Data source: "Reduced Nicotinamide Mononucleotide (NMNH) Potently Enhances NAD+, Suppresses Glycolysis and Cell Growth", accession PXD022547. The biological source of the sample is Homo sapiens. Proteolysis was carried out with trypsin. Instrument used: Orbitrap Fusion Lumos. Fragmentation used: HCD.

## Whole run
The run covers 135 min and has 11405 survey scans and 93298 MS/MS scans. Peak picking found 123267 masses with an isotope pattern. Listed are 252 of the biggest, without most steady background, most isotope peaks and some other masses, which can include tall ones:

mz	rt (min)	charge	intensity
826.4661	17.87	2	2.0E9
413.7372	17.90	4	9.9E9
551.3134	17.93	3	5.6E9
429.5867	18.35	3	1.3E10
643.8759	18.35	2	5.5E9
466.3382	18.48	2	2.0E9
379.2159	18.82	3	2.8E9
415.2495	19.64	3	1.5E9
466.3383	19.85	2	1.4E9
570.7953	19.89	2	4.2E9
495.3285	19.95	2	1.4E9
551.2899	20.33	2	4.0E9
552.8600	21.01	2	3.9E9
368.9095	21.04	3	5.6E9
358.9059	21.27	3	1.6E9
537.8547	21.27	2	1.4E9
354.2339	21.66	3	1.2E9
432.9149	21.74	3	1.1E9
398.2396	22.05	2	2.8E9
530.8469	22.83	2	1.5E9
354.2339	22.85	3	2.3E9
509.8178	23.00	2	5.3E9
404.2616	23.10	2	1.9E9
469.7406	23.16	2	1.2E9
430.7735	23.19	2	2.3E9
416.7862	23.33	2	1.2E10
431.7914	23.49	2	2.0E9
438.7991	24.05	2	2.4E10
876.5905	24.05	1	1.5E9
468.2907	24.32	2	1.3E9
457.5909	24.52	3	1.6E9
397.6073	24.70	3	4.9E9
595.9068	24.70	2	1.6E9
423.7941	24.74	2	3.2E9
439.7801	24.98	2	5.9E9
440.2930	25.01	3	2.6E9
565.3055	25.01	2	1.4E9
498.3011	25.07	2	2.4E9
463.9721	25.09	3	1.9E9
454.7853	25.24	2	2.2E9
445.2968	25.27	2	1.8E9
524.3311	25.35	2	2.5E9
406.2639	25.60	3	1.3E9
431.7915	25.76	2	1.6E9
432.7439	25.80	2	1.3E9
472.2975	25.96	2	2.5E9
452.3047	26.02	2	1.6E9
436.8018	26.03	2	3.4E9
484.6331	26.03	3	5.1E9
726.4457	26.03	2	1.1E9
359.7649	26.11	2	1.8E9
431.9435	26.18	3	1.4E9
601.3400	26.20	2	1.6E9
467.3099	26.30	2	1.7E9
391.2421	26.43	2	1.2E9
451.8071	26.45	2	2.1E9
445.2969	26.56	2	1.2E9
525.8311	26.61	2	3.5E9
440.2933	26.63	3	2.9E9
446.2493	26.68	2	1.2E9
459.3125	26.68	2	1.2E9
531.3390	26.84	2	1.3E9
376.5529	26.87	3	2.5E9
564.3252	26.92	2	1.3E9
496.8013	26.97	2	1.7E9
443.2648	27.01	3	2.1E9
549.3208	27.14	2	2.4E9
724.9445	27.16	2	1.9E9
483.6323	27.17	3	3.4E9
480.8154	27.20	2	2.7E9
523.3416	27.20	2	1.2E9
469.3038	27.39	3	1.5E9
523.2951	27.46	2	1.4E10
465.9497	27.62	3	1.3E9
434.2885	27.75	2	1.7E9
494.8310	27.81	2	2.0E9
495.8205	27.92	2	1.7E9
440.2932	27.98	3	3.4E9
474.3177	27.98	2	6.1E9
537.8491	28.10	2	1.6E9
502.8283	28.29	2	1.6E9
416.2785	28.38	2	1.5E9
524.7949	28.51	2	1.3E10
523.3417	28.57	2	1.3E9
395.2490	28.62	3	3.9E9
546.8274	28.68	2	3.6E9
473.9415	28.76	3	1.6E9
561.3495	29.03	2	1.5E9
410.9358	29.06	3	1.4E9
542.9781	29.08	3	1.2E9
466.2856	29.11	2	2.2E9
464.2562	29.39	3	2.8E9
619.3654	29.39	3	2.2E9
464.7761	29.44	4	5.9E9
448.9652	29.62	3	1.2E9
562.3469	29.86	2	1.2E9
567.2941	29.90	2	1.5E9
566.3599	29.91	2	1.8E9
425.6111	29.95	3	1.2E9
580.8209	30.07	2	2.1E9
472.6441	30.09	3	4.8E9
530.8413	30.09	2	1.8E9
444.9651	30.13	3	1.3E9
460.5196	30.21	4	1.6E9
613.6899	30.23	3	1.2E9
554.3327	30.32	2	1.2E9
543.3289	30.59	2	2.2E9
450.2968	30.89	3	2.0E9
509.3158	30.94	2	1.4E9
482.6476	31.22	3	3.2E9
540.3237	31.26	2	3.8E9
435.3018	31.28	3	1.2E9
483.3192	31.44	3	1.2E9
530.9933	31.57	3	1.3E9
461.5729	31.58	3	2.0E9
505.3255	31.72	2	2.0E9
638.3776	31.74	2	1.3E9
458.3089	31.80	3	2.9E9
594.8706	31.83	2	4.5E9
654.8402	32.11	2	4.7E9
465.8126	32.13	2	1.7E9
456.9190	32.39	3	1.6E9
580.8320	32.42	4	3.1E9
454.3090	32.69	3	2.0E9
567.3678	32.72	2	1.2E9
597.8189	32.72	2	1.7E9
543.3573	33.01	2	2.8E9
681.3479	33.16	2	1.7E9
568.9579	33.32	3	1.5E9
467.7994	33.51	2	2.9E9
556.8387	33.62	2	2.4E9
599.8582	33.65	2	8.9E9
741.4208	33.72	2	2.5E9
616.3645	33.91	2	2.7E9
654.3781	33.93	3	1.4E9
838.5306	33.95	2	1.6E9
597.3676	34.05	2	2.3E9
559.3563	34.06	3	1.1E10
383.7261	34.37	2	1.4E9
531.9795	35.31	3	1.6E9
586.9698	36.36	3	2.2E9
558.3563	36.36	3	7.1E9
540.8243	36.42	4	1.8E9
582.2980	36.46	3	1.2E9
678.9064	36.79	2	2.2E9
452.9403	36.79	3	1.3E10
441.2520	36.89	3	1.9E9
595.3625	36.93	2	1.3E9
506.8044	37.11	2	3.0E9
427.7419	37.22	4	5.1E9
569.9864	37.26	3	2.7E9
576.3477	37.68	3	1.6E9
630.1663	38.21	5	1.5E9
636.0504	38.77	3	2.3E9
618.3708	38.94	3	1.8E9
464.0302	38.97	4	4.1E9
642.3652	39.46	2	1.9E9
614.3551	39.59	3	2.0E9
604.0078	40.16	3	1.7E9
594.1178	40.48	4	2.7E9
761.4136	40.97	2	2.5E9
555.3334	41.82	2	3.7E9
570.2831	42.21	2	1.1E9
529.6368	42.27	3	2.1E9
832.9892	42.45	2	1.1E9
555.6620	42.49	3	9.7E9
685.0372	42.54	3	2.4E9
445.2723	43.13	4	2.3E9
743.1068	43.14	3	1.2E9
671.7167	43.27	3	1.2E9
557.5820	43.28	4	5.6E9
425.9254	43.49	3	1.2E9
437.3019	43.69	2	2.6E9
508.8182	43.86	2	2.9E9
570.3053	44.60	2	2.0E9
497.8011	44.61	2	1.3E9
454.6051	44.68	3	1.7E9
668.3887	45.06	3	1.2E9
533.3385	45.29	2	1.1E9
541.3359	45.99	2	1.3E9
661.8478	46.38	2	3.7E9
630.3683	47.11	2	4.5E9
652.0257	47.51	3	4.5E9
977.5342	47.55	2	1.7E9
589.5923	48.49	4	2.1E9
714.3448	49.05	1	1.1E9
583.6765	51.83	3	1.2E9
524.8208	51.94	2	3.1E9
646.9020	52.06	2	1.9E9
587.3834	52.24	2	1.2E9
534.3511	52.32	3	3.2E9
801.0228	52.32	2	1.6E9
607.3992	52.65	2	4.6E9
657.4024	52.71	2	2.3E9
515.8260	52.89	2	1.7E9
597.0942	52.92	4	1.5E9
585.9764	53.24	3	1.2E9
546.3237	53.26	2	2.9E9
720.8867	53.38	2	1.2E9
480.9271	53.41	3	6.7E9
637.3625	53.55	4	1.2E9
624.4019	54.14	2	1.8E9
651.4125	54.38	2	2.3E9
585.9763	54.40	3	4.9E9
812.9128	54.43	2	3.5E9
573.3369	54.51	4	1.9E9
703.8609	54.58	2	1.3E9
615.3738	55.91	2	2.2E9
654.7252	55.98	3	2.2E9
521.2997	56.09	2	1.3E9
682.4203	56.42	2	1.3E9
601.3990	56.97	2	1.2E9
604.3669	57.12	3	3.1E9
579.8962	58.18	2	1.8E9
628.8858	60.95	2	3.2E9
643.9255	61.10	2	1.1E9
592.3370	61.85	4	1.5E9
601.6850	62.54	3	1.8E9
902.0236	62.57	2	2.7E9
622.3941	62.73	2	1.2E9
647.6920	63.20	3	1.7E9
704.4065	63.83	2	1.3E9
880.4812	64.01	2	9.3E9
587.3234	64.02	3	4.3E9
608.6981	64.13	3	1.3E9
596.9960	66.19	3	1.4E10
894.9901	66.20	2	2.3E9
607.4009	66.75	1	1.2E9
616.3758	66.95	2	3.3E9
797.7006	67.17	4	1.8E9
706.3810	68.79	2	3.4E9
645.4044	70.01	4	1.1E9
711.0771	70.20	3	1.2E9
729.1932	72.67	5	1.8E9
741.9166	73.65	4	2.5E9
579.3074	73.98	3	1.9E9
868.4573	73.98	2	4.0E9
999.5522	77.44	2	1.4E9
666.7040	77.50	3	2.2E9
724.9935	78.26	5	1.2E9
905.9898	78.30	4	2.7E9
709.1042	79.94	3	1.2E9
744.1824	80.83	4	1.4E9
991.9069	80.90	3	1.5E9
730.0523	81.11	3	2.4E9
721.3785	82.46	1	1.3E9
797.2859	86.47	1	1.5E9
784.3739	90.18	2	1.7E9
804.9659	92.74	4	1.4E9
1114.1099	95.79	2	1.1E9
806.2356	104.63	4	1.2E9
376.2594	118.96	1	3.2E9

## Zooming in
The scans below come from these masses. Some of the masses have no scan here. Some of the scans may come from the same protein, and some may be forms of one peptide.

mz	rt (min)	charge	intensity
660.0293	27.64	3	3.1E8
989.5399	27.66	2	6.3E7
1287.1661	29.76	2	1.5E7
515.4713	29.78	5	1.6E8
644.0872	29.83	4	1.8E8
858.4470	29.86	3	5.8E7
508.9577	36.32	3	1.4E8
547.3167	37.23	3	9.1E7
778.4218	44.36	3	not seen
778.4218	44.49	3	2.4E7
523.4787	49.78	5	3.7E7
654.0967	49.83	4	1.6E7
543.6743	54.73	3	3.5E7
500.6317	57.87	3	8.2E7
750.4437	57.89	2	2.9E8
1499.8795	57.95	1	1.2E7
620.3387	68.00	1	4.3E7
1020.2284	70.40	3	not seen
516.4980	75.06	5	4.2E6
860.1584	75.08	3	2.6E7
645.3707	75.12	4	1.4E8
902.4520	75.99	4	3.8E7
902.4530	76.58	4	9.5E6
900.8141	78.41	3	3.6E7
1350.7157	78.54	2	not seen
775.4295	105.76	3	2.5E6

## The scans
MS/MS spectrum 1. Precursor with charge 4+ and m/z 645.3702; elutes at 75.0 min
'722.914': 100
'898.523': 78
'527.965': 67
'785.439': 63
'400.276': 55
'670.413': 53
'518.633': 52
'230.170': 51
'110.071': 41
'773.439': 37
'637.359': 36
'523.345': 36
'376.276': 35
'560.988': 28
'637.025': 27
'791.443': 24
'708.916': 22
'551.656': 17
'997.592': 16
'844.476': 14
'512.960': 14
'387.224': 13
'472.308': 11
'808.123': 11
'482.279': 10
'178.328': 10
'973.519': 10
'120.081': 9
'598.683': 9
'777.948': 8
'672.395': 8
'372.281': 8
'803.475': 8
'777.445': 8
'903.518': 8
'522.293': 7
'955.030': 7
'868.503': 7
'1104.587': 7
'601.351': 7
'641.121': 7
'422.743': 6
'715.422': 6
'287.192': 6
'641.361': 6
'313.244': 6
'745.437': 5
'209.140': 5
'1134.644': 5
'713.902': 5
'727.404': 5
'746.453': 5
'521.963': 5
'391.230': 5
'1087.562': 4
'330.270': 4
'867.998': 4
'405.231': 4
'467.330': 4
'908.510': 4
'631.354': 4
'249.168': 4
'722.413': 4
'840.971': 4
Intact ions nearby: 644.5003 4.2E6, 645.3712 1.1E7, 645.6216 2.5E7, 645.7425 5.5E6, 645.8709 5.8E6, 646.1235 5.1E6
Top candidate: (+229.16)-GLPFEAENK(+229.16)HVIDFFK(+229.16) (prob. 0.99)
Source protein: RNA-binding protein 12 (RBM12, Q9NTZ6)
Peak annotations: {"imm. H": 110.07, "imm. F": 120.08, "tag ion": 230.17, "b1": 287.19, "a2": 372.28, "y1": 376.28, "b2": 400.28, "int(NK(+229.16))": 472.31, "y2": 523.35, "b10³⁺": 527.97, "b11³⁺": 560.99, "b12³⁺": 598.68, "int(ENK(+229.16))": 601.35, "b13³⁺": 637.03, "b13³⁺ M+1": 637.36, "y3": 670.41, "b9-H2O²⁺": 713.90, "b9²⁺": 722.91, "y8²⁺": 746.45, "b5": 773.44, "y4": 785.44, "b10²⁺": 791.44, "y9²⁺": 803.48, "b11²⁺": 840.97, "b6": 844.48, "y10²⁺": 868.00, "y10²⁺ M+1": 868.50, "y5": 898.52, "y11²⁺": 903.52, "b13²⁺": 955.03, "b7": 973.52, "y6": 997.59, "b8": 1087.56, "y7": 1134.64}

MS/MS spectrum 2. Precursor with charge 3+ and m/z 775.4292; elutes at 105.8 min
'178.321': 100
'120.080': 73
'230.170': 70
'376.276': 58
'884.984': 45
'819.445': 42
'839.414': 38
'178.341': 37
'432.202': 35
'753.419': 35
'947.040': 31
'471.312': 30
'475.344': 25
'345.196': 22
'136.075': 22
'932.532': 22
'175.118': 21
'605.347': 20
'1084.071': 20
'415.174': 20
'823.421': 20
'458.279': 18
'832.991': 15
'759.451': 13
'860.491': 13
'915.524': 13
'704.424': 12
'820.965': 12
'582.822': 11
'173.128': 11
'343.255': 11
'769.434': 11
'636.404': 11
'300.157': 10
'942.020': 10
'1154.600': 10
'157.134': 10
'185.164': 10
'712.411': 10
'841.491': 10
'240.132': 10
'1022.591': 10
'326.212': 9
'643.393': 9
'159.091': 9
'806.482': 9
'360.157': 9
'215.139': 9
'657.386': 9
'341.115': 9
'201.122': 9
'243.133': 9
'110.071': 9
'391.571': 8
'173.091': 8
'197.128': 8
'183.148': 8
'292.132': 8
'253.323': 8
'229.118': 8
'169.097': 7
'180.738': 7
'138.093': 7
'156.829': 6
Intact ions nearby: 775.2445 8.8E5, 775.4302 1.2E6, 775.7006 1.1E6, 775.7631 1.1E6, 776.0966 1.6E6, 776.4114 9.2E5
Top candidate: (+229.16)-DLFVDLVEK(+229.16)FVEPC(+57.02)R (prob. 0.99)
Source protein: Acidic fibroblast growth factor intracellular-binding protein (FIBP, O43427)
Peak annotations: {"imm. F": 120.08, "y1": 175.12, "tag ion": 230.17, "b1": 345.20, "y3-NH3": 415.17, "y3": 432.20, "b2": 458.28, "y7²⁺": 582.82, "b3": 605.35, "b4": 704.42, "y10²⁺": 753.42, "b9²⁺": 759.45, "b5": 819.45, "b10²⁺": 832.99, "b6": 932.53, "b12²⁺": 947.04}

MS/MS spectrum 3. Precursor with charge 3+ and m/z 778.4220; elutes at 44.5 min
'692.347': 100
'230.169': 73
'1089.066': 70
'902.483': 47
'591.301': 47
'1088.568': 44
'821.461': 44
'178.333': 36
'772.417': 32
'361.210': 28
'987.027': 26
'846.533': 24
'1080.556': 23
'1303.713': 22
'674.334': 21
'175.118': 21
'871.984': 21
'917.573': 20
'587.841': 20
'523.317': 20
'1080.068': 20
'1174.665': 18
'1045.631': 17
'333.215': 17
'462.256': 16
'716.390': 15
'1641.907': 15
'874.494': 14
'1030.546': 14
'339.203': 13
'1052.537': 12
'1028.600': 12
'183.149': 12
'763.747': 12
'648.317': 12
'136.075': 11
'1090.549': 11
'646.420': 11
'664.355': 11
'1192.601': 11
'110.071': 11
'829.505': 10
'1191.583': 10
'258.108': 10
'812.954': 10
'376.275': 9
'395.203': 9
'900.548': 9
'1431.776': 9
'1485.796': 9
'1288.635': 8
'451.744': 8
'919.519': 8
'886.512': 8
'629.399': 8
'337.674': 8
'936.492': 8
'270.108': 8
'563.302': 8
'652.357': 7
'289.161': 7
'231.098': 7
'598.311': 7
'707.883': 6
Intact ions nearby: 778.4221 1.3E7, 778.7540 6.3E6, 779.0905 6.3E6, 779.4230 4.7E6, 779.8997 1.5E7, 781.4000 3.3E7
Top candidate: (+229.16)-MTETPIQEEQASIK(+229.16)NR (prob. 0.99)
Source protein: Ran-binding protein 10 (RANBP10, Q6VN20)
Peak annotations: {"y1": 175.12, "tag ion": 230.17, "int(TE)": 231.10, "int(QE)": 258.11, "y2": 289.16, "a1": 333.22, "int(PIQ)": 339.20, "b1": 361.21, "b2": 462.26, "y7²⁺": 523.32, "a3": 563.30, "y8²⁺": 587.84, "b3": 591.30, "y3-NH3": 629.40, "y3": 646.42, "y9²⁺": 652.36, "a4": 664.36, "b4-H2O": 674.33, "b4": 692.35, "y10-NH3²⁺": 707.88, "y10²⁺": 716.39, "p-H2O³⁺": 772.42, "y12-NH3²⁺": 812.95, "y12²⁺": 821.46, "y5-NH3": 829.51, "y5": 846.53, "y13²⁺": 871.98, "a6": 874.49, "y6-NH3": 900.55, "b6": 902.48, "y6": 917.57, "y14²⁺": 936.49, "y15²⁺": 987.03, "y7-NH3": 1028.60, "b7": 1030.55, "y7": 1045.63, "b15²⁺": 1080.07, "y8": 1174.67, "b9": 1288.64, "y9": 1303.71, "y10": 1431.78, "y12": 1641.91}

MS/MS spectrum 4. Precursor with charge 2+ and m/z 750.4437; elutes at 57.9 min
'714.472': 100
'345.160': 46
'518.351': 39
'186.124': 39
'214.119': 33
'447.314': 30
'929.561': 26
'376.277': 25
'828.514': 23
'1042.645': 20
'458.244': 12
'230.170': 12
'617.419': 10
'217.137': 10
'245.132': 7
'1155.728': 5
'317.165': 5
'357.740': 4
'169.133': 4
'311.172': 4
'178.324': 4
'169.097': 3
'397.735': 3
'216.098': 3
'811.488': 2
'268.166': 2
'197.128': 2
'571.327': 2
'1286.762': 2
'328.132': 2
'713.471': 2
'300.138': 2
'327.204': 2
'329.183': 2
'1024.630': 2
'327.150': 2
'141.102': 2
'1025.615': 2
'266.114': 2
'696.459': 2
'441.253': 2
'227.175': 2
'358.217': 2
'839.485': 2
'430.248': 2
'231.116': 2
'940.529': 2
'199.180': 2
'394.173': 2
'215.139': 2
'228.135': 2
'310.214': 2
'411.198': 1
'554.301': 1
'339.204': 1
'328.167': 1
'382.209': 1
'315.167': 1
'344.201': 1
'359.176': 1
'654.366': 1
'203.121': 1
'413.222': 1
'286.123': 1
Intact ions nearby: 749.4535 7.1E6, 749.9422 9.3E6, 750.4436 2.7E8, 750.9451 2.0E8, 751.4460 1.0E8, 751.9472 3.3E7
Top candidate: NVMILTNPVAAK(+229.16) (prob. 0.99)
Source protein: Testin (TES, Q9UGI8)
Peak annotations: {"int(PV-CO)": 169.13, "a2": 186.12, "int(PV)": 197.13, "int(IL-CO)": 199.18, "int(VM-CO)": 203.12, "b2": 214.12, "int(LT)": 215.14, "int(TN)": 216.10, "int(MI-CO)": 217.14, "int(IL)": 227.18, "tag ion": 230.17, "int(VM)": 231.12, "int(MI)": 245.13, "int(PVA)": 268.17, "int(NPV)": 311.17, "a3": 317.17, "b3-H2O": 327.15, "b3-NH3": 328.13, "int(LTN)": 329.18, "int(PVAA)": 339.20, "int(VMI)": 344.20, "b3": 345.16, "int(MIL)": 358.22, "y1": 376.28, "int(NPVA)": 382.21, "a4": 430.25, "y2": 447.31, "b4": 458.24, "y3": 518.35, "b5-NH3": 554.30, "b5": 571.33, "y4": 617.42, "b6-H2O": 654.37, "y5": 714.47, "y6-NH3": 811.49, "y6": 828.51, "y7": 929.56, "y8-H2O": 1024.63, "y8-NH3": 1025.62, "y8": 1042.65, "y9": 1155.73, "y10": 1286.76}

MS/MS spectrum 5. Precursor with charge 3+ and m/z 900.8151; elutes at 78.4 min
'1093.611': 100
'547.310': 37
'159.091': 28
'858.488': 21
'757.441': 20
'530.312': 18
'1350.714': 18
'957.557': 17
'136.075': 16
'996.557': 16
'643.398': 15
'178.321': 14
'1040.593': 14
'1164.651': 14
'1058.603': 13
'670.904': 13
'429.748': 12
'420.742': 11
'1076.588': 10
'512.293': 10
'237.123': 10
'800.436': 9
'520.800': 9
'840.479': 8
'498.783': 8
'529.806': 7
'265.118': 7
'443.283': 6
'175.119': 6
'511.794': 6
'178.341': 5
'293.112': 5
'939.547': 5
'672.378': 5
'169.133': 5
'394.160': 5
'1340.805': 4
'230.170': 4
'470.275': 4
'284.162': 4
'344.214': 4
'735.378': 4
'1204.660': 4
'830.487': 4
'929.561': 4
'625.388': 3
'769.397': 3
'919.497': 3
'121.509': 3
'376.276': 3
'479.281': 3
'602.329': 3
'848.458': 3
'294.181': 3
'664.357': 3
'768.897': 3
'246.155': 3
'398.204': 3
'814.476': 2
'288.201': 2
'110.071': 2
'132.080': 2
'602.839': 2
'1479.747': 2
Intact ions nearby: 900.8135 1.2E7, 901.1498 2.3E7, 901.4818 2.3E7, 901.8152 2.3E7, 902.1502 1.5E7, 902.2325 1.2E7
Top candidate: (+229.16)-NVSINTVTYEWAPPVQNQALAR (prob. 0.99)
Source protein: Testin (TES, Q9UGI8)
Peak annotations: {"imm. Y": 136.08, "imm. W": 159.09, "y1": 175.12, "tag ion": 230.17, "int(TY-CO)": 237.12, "y2": 246.16, "int(TY)": 265.12, "int(YE)": 293.11, "int(PPV)": 294.18, "b1": 344.21, "int(TYE)": 394.16, "b2": 443.28, "y9²⁺": 498.78, "b3": 530.31, "y10²⁺": 547.31, "b4-H2O": 625.39, "b4": 643.40, "y6": 672.38, "b5": 757.44, "y7": 800.44, "a6": 830.49, "b6-H2O": 840.48, "b6": 858.49, "a7": 929.56, "b7-H2O": 939.55, "b7": 957.56, "y9": 996.56, "b8-H2O": 1040.59, "b8": 1058.60, "y10-NH3": 1076.59, "y10": 1093.61, "y11": 1164.65, "b10": 1350.71}

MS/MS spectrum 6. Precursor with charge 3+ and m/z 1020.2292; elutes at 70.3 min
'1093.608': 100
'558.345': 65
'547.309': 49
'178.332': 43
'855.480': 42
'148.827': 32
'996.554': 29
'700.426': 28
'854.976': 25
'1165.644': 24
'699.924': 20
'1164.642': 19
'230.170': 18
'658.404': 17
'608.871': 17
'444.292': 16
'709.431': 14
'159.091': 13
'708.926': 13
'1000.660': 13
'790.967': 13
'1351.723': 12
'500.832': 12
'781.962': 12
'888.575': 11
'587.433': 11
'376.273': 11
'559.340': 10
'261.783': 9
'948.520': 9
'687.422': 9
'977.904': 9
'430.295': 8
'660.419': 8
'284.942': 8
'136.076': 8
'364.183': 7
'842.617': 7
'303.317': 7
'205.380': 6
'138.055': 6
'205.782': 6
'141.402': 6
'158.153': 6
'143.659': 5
Against scan 5, the neutral mass is about 358.24 Da heavier. The peaks in common include scan 5's y9, y10, y10²⁺ and y11.
Top candidate: (+229.16)-K(+229.16)NVSIN(+0.98)TVTYEWAPPVQNQALAR (prob. 0.95)
Source protein: Testin (TES, Q9UGI8)
Peak annotations: {"imm. Y": 136.08, "imm. W": 159.09, "tag ion": 230.17, "b4²⁺": 444.29, "b5²⁺": 500.83, "y10²⁺": 547.31, "y5": 558.35, "b1": 587.43, "b7²⁺": 608.87, "b8²⁺": 658.40, "b9-H2O²⁺": 699.92, "b9-NH3²⁺": 700.43, "b9²⁺": 708.93, "b9²⁺ M+1": 709.43, "b11²⁺": 854.98, "b11²⁺ M+1": 855.48, "y9": 996.55, "b5": 1000.66, "y10": 1093.61, "y11": 1164.64, "y11 M+1": 1165.64}

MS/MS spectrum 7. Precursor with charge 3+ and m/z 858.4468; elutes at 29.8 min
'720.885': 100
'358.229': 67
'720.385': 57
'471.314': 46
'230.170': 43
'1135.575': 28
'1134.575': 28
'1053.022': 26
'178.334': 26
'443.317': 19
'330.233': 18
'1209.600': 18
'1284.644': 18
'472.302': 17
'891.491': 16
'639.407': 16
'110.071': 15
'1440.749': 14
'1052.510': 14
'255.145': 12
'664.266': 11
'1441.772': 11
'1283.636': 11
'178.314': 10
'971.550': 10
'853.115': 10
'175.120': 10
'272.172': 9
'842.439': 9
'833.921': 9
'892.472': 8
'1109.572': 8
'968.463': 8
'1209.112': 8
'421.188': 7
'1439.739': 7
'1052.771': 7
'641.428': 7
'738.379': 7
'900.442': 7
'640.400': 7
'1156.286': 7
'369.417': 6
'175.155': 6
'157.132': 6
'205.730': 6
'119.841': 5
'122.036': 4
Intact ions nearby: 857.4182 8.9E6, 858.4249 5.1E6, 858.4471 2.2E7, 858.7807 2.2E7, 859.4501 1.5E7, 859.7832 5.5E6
Top candidate: (+229.16)-QLPAHDQDPSK(+229.16)C(+57.02)HELSPR (prob. 0.90)
Source protein: Testin (TES, Q9UGI8)
Peak annotations: {"imm. H": 110.07, "y1": 175.12, "tag ion": 230.17, "y2-NH3": 255.15, "y2": 272.17, "a1": 330.23, "b1": 358.23, "a2": 443.32, "b2": 471.31, "b4": 639.41, "int(PAHDQD)": 664.27, "y10²⁺": 720.39, "b6": 891.49, "b8": 1134.58, "b8 M+1": 1135.58}

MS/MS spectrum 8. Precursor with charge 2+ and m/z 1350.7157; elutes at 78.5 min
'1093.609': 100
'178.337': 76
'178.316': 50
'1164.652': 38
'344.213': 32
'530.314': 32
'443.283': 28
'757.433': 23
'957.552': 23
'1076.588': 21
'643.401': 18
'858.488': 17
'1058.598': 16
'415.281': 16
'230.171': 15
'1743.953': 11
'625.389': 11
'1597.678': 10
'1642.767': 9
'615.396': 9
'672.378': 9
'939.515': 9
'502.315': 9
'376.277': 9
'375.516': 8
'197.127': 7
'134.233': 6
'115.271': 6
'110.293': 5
The same neutral mass as scan 5, in a different charge state and at about the same time. The peaks in common include that scan's b4, b5, b6, b7, b8, y6, y10 and y11.
Top candidate: (+229.16)-NVSINTVTYEWAPPVQNQALAR (prob. 0.99)
Source protein: Testin (TES, Q9UGI8)
Peak annotations: {"int(PV)": 197.13, "tag ion": 230.17, "b1": 344.21, "a2": 415.28, "b2": 443.28, "a3": 502.32, "b3": 530.31, "b4-H2O": 625.39, "b4": 643.40, "y6": 672.38, "b5": 757.43, "b6": 858.49, "b7": 957.55, "b8": 1058.60, "y10-NH3": 1076.59, "y10": 1093.61, "y11": 1164.65}

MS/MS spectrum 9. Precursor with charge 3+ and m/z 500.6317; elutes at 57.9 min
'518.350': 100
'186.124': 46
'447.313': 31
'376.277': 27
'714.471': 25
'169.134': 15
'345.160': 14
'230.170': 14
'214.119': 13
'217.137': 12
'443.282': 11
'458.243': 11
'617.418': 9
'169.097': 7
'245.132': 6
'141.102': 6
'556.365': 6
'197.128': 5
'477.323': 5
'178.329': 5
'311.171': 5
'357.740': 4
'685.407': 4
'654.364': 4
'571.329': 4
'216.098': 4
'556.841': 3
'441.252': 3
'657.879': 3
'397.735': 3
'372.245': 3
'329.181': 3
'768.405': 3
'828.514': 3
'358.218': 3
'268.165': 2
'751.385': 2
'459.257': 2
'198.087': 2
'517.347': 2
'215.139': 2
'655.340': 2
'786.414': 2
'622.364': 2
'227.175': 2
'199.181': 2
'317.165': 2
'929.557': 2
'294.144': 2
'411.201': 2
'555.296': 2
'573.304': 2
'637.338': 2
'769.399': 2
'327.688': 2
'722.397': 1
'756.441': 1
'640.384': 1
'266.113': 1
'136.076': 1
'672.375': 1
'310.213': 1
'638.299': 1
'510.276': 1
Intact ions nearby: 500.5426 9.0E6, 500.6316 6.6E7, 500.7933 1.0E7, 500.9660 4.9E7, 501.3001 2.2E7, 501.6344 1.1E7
The same neutral mass as scan 4, at another charge and at about the same time. Recurring here: that scan's b5, y1, y2, y3, y4, y5, y6 and y7.
Top candidate: NVMILTNPVAAK(+229.16) (prob. 0.99)
Source protein: Testin (TES, Q9UGI8)
Peak annotations: {"int(PV-CO)": 169.13, "a2": 186.12, "int(PV)": 197.13, "int(TN-H2O)": 198.09, "int(IL-CO)": 199.18, "b2": 214.12, "int(LT)": 215.14, "int(TN)": 216.10, "int(MI-CO)": 217.14, "int(IL)": 227.18, "tag ion": 230.17, "int(MI)": 245.13, "int(PVA)": 268.17, "int(NPV)": 311.17, "a3": 317.17, "int(LTN)": 329.18, "b3": 345.16, "y5²⁺": 357.74, "int(MIL)": 358.22, "y1": 376.28, "y2": 447.31, "b4": 458.24, "y3": 518.35, "b5": 571.33, "y4": 617.42, "b6-H2O": 654.36, "b6": 672.38, "y5": 714.47, "b7-H2O": 768.41, "b7-NH3": 769.40, "b7": 786.41, "y6": 828.51, "y7": 929.56}

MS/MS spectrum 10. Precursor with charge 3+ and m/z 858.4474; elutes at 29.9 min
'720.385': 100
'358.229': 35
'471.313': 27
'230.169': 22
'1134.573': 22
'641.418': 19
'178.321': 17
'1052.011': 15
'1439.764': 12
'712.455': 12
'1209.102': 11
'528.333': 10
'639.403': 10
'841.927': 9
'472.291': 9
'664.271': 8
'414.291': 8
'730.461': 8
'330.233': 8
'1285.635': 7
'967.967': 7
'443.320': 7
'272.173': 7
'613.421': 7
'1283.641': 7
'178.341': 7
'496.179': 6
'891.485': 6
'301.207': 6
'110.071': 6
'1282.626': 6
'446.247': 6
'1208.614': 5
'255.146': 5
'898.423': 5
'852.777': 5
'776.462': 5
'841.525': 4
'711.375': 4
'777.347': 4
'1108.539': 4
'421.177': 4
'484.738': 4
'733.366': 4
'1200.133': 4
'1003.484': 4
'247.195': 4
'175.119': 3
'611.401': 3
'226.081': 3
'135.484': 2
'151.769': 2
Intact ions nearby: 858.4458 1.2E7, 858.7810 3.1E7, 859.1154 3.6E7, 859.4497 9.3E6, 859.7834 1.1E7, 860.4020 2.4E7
The same precursor as scan 7 and at about the same time. The peaks in common include that scan's b1, b2, b4, b6, b8, y1, y2 and y10²⁺.
Top candidate: (+229.16)-QLPAHDQDPSK(+229.16)C(+57.02)HELSPR (prob. 0.99)
Source protein: Testin (TES, Q9UGI8)
Peak annotations: {"imm. H": 110.07, "y1": 175.12, "tag ion": 230.17, "y2-NH3": 255.15, "y2": 272.17, "a1": 330.23, "b1": 358.23, "a2": 443.32, "b6²⁺": 446.25, "b2": 471.31, "y4": 472.29, "int(HDQD)": 496.18, "b4": 639.40, "int(PAHDQD)": 664.27, "y10-H2O²⁺": 711.38, "y10²⁺": 720.39, "b5": 776.46, "y12²⁺": 841.93, "p-NH3³⁺": 852.78, "b6": 891.49, "y7": 898.42, "y14²⁺": 967.97, "y15²⁺": 1003.48, "y16²⁺": 1052.01, "b8": 1134.57, "y10": 1439.76}

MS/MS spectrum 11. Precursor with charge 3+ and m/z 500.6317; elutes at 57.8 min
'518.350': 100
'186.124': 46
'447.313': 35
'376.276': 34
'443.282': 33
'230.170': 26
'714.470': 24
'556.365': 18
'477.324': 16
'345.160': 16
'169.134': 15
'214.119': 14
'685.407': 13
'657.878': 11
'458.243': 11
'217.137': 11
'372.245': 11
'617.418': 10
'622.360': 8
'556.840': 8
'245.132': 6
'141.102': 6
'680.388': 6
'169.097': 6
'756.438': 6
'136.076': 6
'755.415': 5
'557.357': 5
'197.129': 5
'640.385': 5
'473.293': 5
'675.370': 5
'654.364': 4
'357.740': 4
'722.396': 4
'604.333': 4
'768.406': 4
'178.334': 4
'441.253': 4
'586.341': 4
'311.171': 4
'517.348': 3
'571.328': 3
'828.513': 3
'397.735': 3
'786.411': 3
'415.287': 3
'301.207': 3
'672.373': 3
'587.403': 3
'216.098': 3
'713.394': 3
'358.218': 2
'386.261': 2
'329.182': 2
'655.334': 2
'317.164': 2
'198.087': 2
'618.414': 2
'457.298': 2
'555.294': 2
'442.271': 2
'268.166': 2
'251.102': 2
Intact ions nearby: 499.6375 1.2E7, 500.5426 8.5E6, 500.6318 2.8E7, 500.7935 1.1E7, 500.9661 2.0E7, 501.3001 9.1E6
Same precursor as scan 9 and at about the same time. The peaks in common include that scan's b7, y1, y2, y3, y4, y5, y5²⁺ and y6.
Top candidate: NVMILTNPVAAK(+229.16) (prob. 0.99)
Source protein: Testin (TES, Q9UGI8)
Peak annotations: {"int(PV-CO)": 169.13, "a2": 186.12, "int(PV)": 197.13, "int(TN-H2O)": 198.09, "b2": 214.12, "int(TN)": 216.10, "int(MI-CO)": 217.14, "tag ion": 230.17, "int(MI)": 245.13, "int(PVA)": 268.17, "int(NPV)": 311.17, "a3": 317.16, "int(LTN)": 329.18, "b3": 345.16, "y5²⁺": 357.74, "int(MIL)": 358.22, "y1": 376.28, "y2": 447.31, "b4": 458.24, "y3": 518.35, "b5": 571.33, "y4": 617.42, "b6-H2O": 654.36, "b6": 672.37, "y5": 714.47, "b7-H2O": 768.41, "b7": 786.41, "y6": 828.51}

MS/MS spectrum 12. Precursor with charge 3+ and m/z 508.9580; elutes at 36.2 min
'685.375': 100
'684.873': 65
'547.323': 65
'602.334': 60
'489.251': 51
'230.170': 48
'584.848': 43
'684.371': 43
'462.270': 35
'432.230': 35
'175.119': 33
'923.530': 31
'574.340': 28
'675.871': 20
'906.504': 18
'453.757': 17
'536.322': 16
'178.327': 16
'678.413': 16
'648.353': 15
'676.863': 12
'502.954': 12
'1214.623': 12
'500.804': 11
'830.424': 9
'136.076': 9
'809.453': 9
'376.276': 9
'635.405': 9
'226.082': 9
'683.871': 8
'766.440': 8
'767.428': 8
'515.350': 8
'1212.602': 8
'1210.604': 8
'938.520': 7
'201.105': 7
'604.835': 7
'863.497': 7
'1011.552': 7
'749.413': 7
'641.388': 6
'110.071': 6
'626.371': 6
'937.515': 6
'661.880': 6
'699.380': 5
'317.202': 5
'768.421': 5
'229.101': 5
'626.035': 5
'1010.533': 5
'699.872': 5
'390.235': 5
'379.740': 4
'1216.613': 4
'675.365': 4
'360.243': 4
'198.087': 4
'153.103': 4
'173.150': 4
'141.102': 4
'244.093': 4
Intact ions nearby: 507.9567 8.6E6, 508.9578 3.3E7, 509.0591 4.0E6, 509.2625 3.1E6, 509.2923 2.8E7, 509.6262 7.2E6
Top candidate: (+229.16)-SDGIPMYK(+229.16)R (prob. 0.99)
Source protein: Testin (TES, Q9UGI8)
Peak annotations: {"imm. Y": 136.08, "y1": 175.12, "int(PM-CO)": 201.11, "int(PM)": 229.10, "tag ion": 230.17, "b1": 317.20, "b2": 432.23, "y5-NH3²⁺": 453.76, "y5²⁺": 462.27, "b3": 489.25, "p-H2O³⁺": 502.95, "y2-NH3": 515.35, "y7²⁺": 547.32, "a4": 574.34, "b4": 602.33, "y8²⁺": 604.84, "y3-NH3": 678.41, "b5": 699.38, "y4-NH3": 809.45, "b6": 830.42, "y5-NH3": 906.50, "y5": 923.53}

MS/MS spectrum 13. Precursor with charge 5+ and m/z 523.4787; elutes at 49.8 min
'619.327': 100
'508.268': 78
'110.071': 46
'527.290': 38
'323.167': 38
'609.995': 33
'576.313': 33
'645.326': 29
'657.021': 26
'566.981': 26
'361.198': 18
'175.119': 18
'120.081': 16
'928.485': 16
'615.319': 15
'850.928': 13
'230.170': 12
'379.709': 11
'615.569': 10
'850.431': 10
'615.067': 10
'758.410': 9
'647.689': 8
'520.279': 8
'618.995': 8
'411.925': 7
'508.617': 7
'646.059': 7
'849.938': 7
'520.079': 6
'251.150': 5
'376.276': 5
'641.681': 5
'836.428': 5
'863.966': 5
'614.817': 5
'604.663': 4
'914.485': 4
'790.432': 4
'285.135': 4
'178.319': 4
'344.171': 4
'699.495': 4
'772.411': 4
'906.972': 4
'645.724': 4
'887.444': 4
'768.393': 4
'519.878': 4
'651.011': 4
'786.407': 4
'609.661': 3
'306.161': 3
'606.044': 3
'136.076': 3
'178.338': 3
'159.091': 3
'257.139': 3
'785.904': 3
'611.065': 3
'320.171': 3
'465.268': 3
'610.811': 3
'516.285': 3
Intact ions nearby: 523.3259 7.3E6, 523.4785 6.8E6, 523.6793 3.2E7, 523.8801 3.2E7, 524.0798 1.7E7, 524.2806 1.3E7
Top candidate: (+229.16)-C(+57.02)K(+229.16)EK(+229.16)C(+57.02)EGFELHFWR (prob. 0.99)
Source protein: Testin (TES, Q9UGI8)
Peak annotations: {"imm. H": 110.07, "imm. F": 120.08, "imm. W": 159.09, "y1": 175.12, "tag ion": 230.17, "int(LH)": 251.15, "int(HF-CO)": 257.14, "int(HF)": 285.14, "y4²⁺": 323.17, "y2-NH3": 344.17, "y2": 361.20, "y5²⁺": 379.71, "b4³⁺": 411.93, "b5³⁺": 465.27, "y3": 508.27, "p-H2O⁵⁺": 519.88, "p-NH3⁵⁺": 520.08, "p-NH3⁵⁺ M+1": 520.28, "b7³⁺": 527.29, "b8³⁺": 576.31, "b9³⁺": 619.33, "y4": 645.33, "b10³⁺": 657.02, "y5": 758.41, "b7²⁺": 790.43, "b8²⁺": 863.97, "b9²⁺": 928.49}

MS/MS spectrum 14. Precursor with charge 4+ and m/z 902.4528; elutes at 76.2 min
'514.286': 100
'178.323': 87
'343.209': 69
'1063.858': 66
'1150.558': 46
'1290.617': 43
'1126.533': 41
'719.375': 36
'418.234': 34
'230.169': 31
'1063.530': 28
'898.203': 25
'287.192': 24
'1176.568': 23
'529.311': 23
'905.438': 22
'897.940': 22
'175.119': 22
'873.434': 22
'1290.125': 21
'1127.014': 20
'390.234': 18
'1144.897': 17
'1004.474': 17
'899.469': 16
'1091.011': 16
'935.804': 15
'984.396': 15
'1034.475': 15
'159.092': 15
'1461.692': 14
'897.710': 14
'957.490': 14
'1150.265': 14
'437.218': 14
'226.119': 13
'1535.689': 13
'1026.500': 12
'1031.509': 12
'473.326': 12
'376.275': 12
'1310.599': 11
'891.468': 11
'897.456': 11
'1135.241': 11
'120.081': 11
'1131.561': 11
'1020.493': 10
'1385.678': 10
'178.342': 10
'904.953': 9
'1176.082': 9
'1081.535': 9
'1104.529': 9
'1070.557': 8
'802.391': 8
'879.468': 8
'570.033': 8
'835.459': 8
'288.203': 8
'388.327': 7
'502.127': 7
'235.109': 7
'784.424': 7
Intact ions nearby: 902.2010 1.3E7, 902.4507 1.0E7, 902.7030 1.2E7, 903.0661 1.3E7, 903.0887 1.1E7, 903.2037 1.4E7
Top candidate: (+229.16)-GMPTGEAMVAFESRDEATAAVIDLNDRPIGSR isolated at M+1 (prob. 0.90)
Source protein: RNA-binding protein 12 (RBM12, Q9NTZ6)
Peak annotations: {"imm. F": 120.08, "y1": 175.12, "tag ion": 230.17, "b1": 287.19, "y6²⁺": 343.21, "a2": 390.23, "b2": 418.23, "y9²⁺": 514.29, "y5": 529.31, "y20³⁺": 719.38, "b6": 802.39, "b7": 873.43, "y8-NH3": 897.46, "p-H2O⁴⁺": 897.71, "p-NH3⁴⁺": 897.94, "y17²⁺": 899.47, "b8": 1004.47, "b27³⁺": 1026.50, "y30³⁺": 1063.53, "y30³⁺ M+1": 1063.86, "b19²⁺": 1091.01, "b20²⁺": 1126.53, "b21²⁺": 1176.08, "b23²⁺": 1290.13, "b23²⁺ M+1": 1290.62}

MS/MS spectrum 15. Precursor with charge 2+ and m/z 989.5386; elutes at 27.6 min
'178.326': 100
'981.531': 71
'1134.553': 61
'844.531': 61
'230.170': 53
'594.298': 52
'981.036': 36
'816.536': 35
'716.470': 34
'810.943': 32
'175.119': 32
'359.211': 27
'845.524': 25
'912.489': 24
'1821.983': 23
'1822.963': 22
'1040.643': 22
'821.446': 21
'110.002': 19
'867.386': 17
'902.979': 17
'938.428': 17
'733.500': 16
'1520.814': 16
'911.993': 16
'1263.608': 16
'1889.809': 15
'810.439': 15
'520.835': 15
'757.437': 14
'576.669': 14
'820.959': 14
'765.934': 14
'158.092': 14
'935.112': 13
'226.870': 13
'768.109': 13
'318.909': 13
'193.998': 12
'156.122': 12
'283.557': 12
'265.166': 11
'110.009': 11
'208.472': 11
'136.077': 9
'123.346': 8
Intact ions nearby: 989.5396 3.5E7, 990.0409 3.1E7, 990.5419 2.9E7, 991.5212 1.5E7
Top candidate: (+229.16)-EK(+229.16)QPVAGSEGAQYR (prob. 0.99)
Source protein: Testin (TES, Q9UGI8)
Peak annotations: {"imm. Y": 136.08, "y1-NH3": 158.09, "y1": 175.12, "tag ion": 230.17, "b1": 359.21, "y5": 594.30, "b2": 716.47, "y13²⁺": 810.44, "a3": 816.54, "b12²⁺": 820.96, "b3": 844.53, "y8": 867.39, "y9": 938.43, "p-NH3²⁺": 981.04, "p-NH3²⁺ M+1": 981.53, "b5": 1040.64, "y11": 1134.55}

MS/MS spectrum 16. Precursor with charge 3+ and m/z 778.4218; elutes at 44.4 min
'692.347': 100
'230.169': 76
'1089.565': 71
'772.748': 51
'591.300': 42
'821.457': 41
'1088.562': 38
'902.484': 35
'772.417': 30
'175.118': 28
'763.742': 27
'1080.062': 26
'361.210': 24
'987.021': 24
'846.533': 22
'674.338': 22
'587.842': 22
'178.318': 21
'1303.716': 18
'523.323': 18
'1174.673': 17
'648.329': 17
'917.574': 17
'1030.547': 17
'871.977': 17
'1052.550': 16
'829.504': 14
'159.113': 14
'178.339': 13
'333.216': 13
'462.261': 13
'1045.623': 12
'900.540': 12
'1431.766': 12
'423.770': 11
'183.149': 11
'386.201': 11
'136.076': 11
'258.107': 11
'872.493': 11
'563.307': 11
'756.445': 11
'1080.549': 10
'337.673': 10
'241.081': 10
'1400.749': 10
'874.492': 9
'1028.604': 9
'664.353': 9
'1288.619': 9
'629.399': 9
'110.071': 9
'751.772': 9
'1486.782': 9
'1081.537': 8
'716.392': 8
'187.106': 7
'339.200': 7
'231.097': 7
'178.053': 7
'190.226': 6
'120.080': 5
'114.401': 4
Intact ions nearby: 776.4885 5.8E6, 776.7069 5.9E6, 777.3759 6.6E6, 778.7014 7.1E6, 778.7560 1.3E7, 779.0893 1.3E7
The same precursor as scan 3 and at about the same time. Shared peaks include that scan's y8, y8²⁺, y9, y10, y10²⁺, y12²⁺, y13²⁺ and y15²⁺.
Top candidate: (+229.16)-MTETPIQEEQASIK(+229.16)NR (prob. 0.99)
Source protein: Ran-binding protein 10 (RANBP10, Q6VN20)
Peak annotations: {"y1": 175.12, "tag ion": 230.17, "int(TE)": 231.10, "int(QE)": 258.11, "a1": 333.22, "int(PIQ)": 339.20, "b1": 361.21, "y5²⁺": 423.77, "b2": 462.26, "y7²⁺": 523.32, "a3": 563.31, "y8²⁺": 587.84, "b3": 591.30, "y3-NH3": 629.40, "a4": 664.35, "b4-H2O": 674.34, "b4": 692.35, "y10²⁺": 716.39, "p-H2O³⁺": 772.42, "p-NH3³⁺": 772.75, "y12²⁺": 821.46, "y5-NH3": 829.50, "y5": 846.53, "y13²⁺": 871.98, "a6": 874.49, "y6-NH3": 900.54, "b6": 902.48, "y6": 917.57, "y15²⁺": 987.02, "y7-NH3": 1028.60, "b7": 1030.55, "y7": 1045.62, "b15²⁺": 1080.06, "y8": 1174.67, "b9": 1288.62, "y9": 1303.72, "y10": 1431.77}

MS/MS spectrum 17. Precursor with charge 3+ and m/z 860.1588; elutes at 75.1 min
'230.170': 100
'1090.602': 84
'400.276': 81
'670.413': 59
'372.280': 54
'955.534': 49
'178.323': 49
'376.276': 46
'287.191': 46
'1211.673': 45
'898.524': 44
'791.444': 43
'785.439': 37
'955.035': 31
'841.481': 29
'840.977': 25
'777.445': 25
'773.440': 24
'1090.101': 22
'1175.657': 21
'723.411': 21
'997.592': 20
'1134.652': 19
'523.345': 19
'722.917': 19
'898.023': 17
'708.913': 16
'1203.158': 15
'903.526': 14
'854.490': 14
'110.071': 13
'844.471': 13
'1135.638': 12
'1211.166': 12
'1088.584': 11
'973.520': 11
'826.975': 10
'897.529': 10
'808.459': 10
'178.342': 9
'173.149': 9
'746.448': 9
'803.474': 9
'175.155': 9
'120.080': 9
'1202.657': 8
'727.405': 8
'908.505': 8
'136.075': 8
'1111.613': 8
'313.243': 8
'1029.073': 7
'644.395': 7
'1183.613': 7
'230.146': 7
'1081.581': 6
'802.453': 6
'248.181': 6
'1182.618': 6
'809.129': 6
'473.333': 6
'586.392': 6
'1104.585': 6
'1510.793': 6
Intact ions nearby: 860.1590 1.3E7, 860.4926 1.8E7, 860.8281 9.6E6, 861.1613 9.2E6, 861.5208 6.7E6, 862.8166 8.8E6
Same neutral mass as scan 1, in a different charge state and at about the same time. Shared peaks include scan 1's y2, y3, y4, y5, y6, y7, y9²⁺ and y11²⁺.
Top candidate: (+229.16)-GLPFEAENK(+229.16)HVIDFFK(+229.16) (prob. 0.99)
Source protein: RNA-binding protein 12 (RBM12, Q9NTZ6)
Peak annotations: {"imm. H": 110.07, "imm. F": 120.08, "tag ion": 230.17, "b1": 287.19, "a2": 372.28, "y1": 376.28, "b2": 400.28, "y2": 523.35, "b4": 644.40, "y3": 670.41, "b9²⁺": 722.92, "b5": 773.44, "y4": 785.44, "b10²⁺": 791.44, "y9²⁺": 803.47, "b11²⁺": 840.98, "b11²⁺ M+1": 841.48, "b6": 844.47, "p-NH3³⁺": 854.49, "y5": 898.52, "y11²⁺": 903.53, "b13²⁺": 955.04, "b13²⁺ M+1": 955.53, "b7": 973.52, "y6": 997.59, "y14-NH3²⁺": 1081.58, "y14²⁺": 1090.10, "y7": 1134.65}

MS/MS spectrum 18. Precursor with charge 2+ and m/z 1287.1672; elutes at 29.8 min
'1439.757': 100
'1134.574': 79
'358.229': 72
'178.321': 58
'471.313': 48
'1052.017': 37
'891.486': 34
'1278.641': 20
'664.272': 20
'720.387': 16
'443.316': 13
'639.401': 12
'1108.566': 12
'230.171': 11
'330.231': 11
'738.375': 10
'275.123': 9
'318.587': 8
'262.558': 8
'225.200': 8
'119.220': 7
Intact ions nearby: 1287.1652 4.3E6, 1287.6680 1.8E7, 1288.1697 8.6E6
Same neutral mass as scan 10, at another charge and at about the same time. Recurring here: scan 10's b1, b2, b4, b6, b8, y10, y10²⁺ and y16²⁺.
Top candidate: (+229.16)-QLPAHDQDPSK(+229.16)C(+57.02)HELSPR (prob. 0.90)
Source protein: Testin (TES, Q9UGI8)
Peak annotations: {"tag ion": 230.17, "a1": 330.23, "b1": 358.23, "a2": 443.32, "b2": 471.31, "b4": 639.40, "int(PAHDQD)": 664.27, "y10²⁺": 720.39, "b6": 891.49, "y16²⁺": 1052.02, "y17²⁺": 1108.57, "b8": 1134.57, "p-NH3²⁺": 1278.64, "y10": 1439.76}

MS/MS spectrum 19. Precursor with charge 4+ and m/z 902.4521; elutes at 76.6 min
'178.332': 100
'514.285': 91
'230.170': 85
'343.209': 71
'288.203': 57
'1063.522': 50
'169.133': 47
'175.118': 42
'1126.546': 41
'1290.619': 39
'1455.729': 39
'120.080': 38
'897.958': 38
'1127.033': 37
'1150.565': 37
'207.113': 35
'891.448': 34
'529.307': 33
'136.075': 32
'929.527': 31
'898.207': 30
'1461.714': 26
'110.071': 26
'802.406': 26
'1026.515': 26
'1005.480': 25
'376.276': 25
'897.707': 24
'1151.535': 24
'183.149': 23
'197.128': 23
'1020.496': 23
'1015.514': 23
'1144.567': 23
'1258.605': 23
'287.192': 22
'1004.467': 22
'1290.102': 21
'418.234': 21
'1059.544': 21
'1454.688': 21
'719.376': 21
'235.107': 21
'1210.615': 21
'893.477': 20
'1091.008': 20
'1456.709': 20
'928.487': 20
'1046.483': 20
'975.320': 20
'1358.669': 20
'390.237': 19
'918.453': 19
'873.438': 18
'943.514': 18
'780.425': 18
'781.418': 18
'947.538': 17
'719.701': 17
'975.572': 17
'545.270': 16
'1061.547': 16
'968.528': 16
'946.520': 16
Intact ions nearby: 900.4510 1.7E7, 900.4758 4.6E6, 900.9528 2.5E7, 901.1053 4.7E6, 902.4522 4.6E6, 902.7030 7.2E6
Top candidate: (+229.16)-GMPTGEAMVAFESRDEATAAVIDLNDRPIGSR isolated at M+1 (prob. 0.90)
Source protein: RNA-binding protein 12 (RBM12, Q9NTZ6)
Peak annotations: {"imm. F": 120.08, "y1": 175.12, "tag ion": 230.17, "b1": 287.19, "y6²⁺": 343.21, "a2": 390.24, "b2": 418.23, "y9²⁺": 514.29, "y5": 529.31, "y20³⁺": 719.38, "b6": 802.41, "b7": 873.44, "p-H2O⁴⁺": 897.71, "p-NH3⁴⁺": 897.96, "p-NH3⁴⁺ M+1": 898.21, "b8": 1004.47, "b27³⁺": 1026.52, "b18-H2O²⁺": 1046.48, "y30³⁺": 1063.52, "b19²⁺": 1091.01, "b20²⁺": 1126.55, "b31³⁺": 1144.57, "b23²⁺": 1290.10, "y25-NH3²⁺": 1358.67}

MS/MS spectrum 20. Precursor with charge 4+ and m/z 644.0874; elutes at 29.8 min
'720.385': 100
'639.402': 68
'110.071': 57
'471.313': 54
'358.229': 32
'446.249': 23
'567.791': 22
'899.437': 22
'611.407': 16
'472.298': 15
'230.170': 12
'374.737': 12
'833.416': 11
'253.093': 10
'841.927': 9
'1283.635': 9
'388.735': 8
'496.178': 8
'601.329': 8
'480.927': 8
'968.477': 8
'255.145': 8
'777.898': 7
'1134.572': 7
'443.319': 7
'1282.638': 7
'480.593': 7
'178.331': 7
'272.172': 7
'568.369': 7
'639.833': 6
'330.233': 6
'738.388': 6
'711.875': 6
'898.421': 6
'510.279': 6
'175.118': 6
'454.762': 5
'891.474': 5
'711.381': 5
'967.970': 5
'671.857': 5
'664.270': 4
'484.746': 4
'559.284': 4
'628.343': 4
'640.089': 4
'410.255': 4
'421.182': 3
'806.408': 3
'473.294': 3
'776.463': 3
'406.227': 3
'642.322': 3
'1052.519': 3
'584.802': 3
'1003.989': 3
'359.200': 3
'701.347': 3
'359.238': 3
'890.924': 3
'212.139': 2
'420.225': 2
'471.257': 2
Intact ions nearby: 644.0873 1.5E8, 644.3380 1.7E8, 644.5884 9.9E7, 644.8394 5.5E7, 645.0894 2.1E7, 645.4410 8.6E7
The same neutral mass as scan 10, at another charge and at about the same time. Shared peaks include that scan's b6²⁺, b8, y1, y2, y7, y10²⁺, y12²⁺ and y14²⁺.
Top candidate: (+229.16)-QLPAHDQDPSK(+229.16)C(+57.02)HELSPR (prob. 0.99)
Source protein: Testin (TES, Q9UGI8)
Peak annotations: {"imm. H": 110.07, "y1": 175.12, "tag ion": 230.17, "int(HD)": 253.09, "y2-NH3": 255.15, "y2": 272.17, "a1": 330.23, "b1": 358.23, "y3": 359.20, "b5²⁺": 388.74, "int(PAHD)": 421.18, "a2": 443.32, "b6²⁺": 446.25, "b2": 471.31, "y10³⁺": 480.59, "y10³⁺ M+1": 480.93, "int(HDQD)": 496.18, "b7²⁺": 510.28, "b8-NH3²⁺": 559.28, "b8²⁺": 567.79, "b3": 568.37, "y5": 601.33, "a4": 611.41, "y8²⁺": 628.34, "b4": 639.40, "p-NH3⁴⁺": 639.83, "p-NH3⁴⁺ M+1": 640.09, "int(PAHDQD)": 664.27, "y9²⁺": 671.86, "b14³⁺": 701.35, "y10-H2O²⁺": 711.38, "y10-NH3²⁺": 711.88, "y10²⁺": 720.39, "y6": 738.39, "b5": 776.46, "y11²⁺": 777.90, "y12-NH3²⁺": 833.42, "y12²⁺": 841.93, "y13-NH3²⁺": 890.92, "y7": 898.42, "y13²⁺": 899.44, "y14²⁺": 967.97, "int(PSK(+229.16)C(+57.02)HE)": 968.48, "b8": 1134.57}

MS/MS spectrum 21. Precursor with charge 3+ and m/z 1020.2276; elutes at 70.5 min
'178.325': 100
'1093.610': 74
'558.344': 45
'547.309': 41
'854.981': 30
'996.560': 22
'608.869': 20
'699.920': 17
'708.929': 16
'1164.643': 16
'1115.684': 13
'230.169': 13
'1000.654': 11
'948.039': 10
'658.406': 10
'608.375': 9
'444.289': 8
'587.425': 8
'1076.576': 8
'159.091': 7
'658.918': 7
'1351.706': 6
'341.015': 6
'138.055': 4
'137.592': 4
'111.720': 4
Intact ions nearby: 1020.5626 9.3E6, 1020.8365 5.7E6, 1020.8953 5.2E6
The same precursor as scan 6 and at about the same time. Shared peaks include scan 6's b7²⁺, b8²⁺, b9²⁺, b11²⁺, y9, y10, y10²⁺ and y11.
Top candidate: (+229.16)-K(+229.16)NVSIN(+0.98)TVTYEWAPPVQNQALAR (prob. 0.95)
Source protein: Testin (TES, Q9UGI8)
Peak annotations: {"imm. W": 159.09, "tag ion": 230.17, "b4²⁺": 444.29, "y10²⁺": 547.31, "b1": 587.43, "b7²⁺": 608.87, "b8²⁺": 658.41, "b9-H2O²⁺": 699.92, "b9²⁺": 708.93, "b11²⁺": 854.98, "y9": 996.56, "b5": 1000.65, "y10-NH3": 1076.58, "y10": 1093.61, "b6": 1115.68, "y11": 1164.64}

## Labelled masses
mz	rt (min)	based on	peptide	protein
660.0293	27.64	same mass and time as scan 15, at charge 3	(+229.16)-EK(+229.16)QPVAGSEGAQYR	TES
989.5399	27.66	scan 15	(+229.16)-EK(+229.16)QPVAGSEGAQYR	TES
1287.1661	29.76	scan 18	(+229.16)-QLPAHDQDPSK(+229.16)C(+57.02)HELSPR	TES
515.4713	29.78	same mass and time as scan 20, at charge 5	(+229.16)-QLPAHDQDPSK(+229.16)C(+57.02)HELSPR	TES
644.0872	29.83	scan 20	(+229.16)-QLPAHDQDPSK(+229.16)C(+57.02)HELSPR	TES
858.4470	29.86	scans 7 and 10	(+229.16)-QLPAHDQDPSK(+229.16)C(+57.02)HELSPR	TES
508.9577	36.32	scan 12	(+229.16)-SDGIPMYK(+229.16)R	TES
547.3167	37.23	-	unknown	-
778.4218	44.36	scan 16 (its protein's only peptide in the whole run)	(+229.16)-MTETPIQEEQASIK(+229.16)NR	RANBP10 (rests on one peptide)
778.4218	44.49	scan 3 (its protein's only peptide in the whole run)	(+229.16)-MTETPIQEEQASIK(+229.16)NR	RANBP10 (rests on one peptide)
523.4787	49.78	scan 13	(+229.16)-C(+57.02)K(+229.16)EK(+229.16)C(+57.02)EGFELHFWR	TES
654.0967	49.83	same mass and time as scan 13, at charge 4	(+229.16)-C(+57.02)K(+229.16)EK(+229.16)C(+57.02)EGFELHFWR	TES
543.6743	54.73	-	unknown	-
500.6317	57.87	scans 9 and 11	NVMILTNPVAAK(+229.16)	TES
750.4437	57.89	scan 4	NVMILTNPVAAK(+229.16)	TES
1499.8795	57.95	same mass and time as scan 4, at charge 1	NVMILTNPVAAK(+229.16)	TES
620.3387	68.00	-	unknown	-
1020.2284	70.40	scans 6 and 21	(+229.16)-K(+229.16)NVSIN(+0.98)TVTYEWAPPVQNQALAR	TES
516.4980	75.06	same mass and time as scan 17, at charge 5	(+229.16)-GLPFEAENK(+229.16)HVIDFFK(+229.16)	RBM12
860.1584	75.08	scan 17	(+229.16)-GLPFEAENK(+229.16)HVIDFFK(+229.16)	RBM12
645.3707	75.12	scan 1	(+229.16)-GLPFEAENK(+229.16)HVIDFFK(+229.16)	RBM12
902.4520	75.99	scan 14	(+229.16)-GMPTGEAMVAFESRDEATAAVIDLNDRPIGSR isolated at M+1	RBM12
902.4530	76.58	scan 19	(+229.16)-GMPTGEAMVAFESRDEATAAVIDLNDRPIGSR isolated at M+1	RBM12
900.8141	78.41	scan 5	(+229.16)-NVSINTVTYEWAPPVQNQALAR	TES
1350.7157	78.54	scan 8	(+229.16)-NVSINTVTYEWAPPVQNQALAR	TES
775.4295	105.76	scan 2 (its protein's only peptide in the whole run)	(+229.16)-DLFVDLVEK(+229.16)FVEPC(+57.02)R	FIBP (rests on one peptide)

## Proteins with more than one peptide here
- Scans 1, 14, 17 and 19: 2 peptides of RNA-binding protein 12 (RBM12, Q9NTZ6). These scans cover residues 436-451 and 894-925 of its 932 residues.
- Scans 4, 5, 6, 7, 8, 9, 10, 11, 12, 13, 15, 18, 20 and 21: 7 peptides of Testin (TES, Q9UGI8). These scans cover residues 25-38, 81-124, 133-146 and 153-170 of its 421 residues.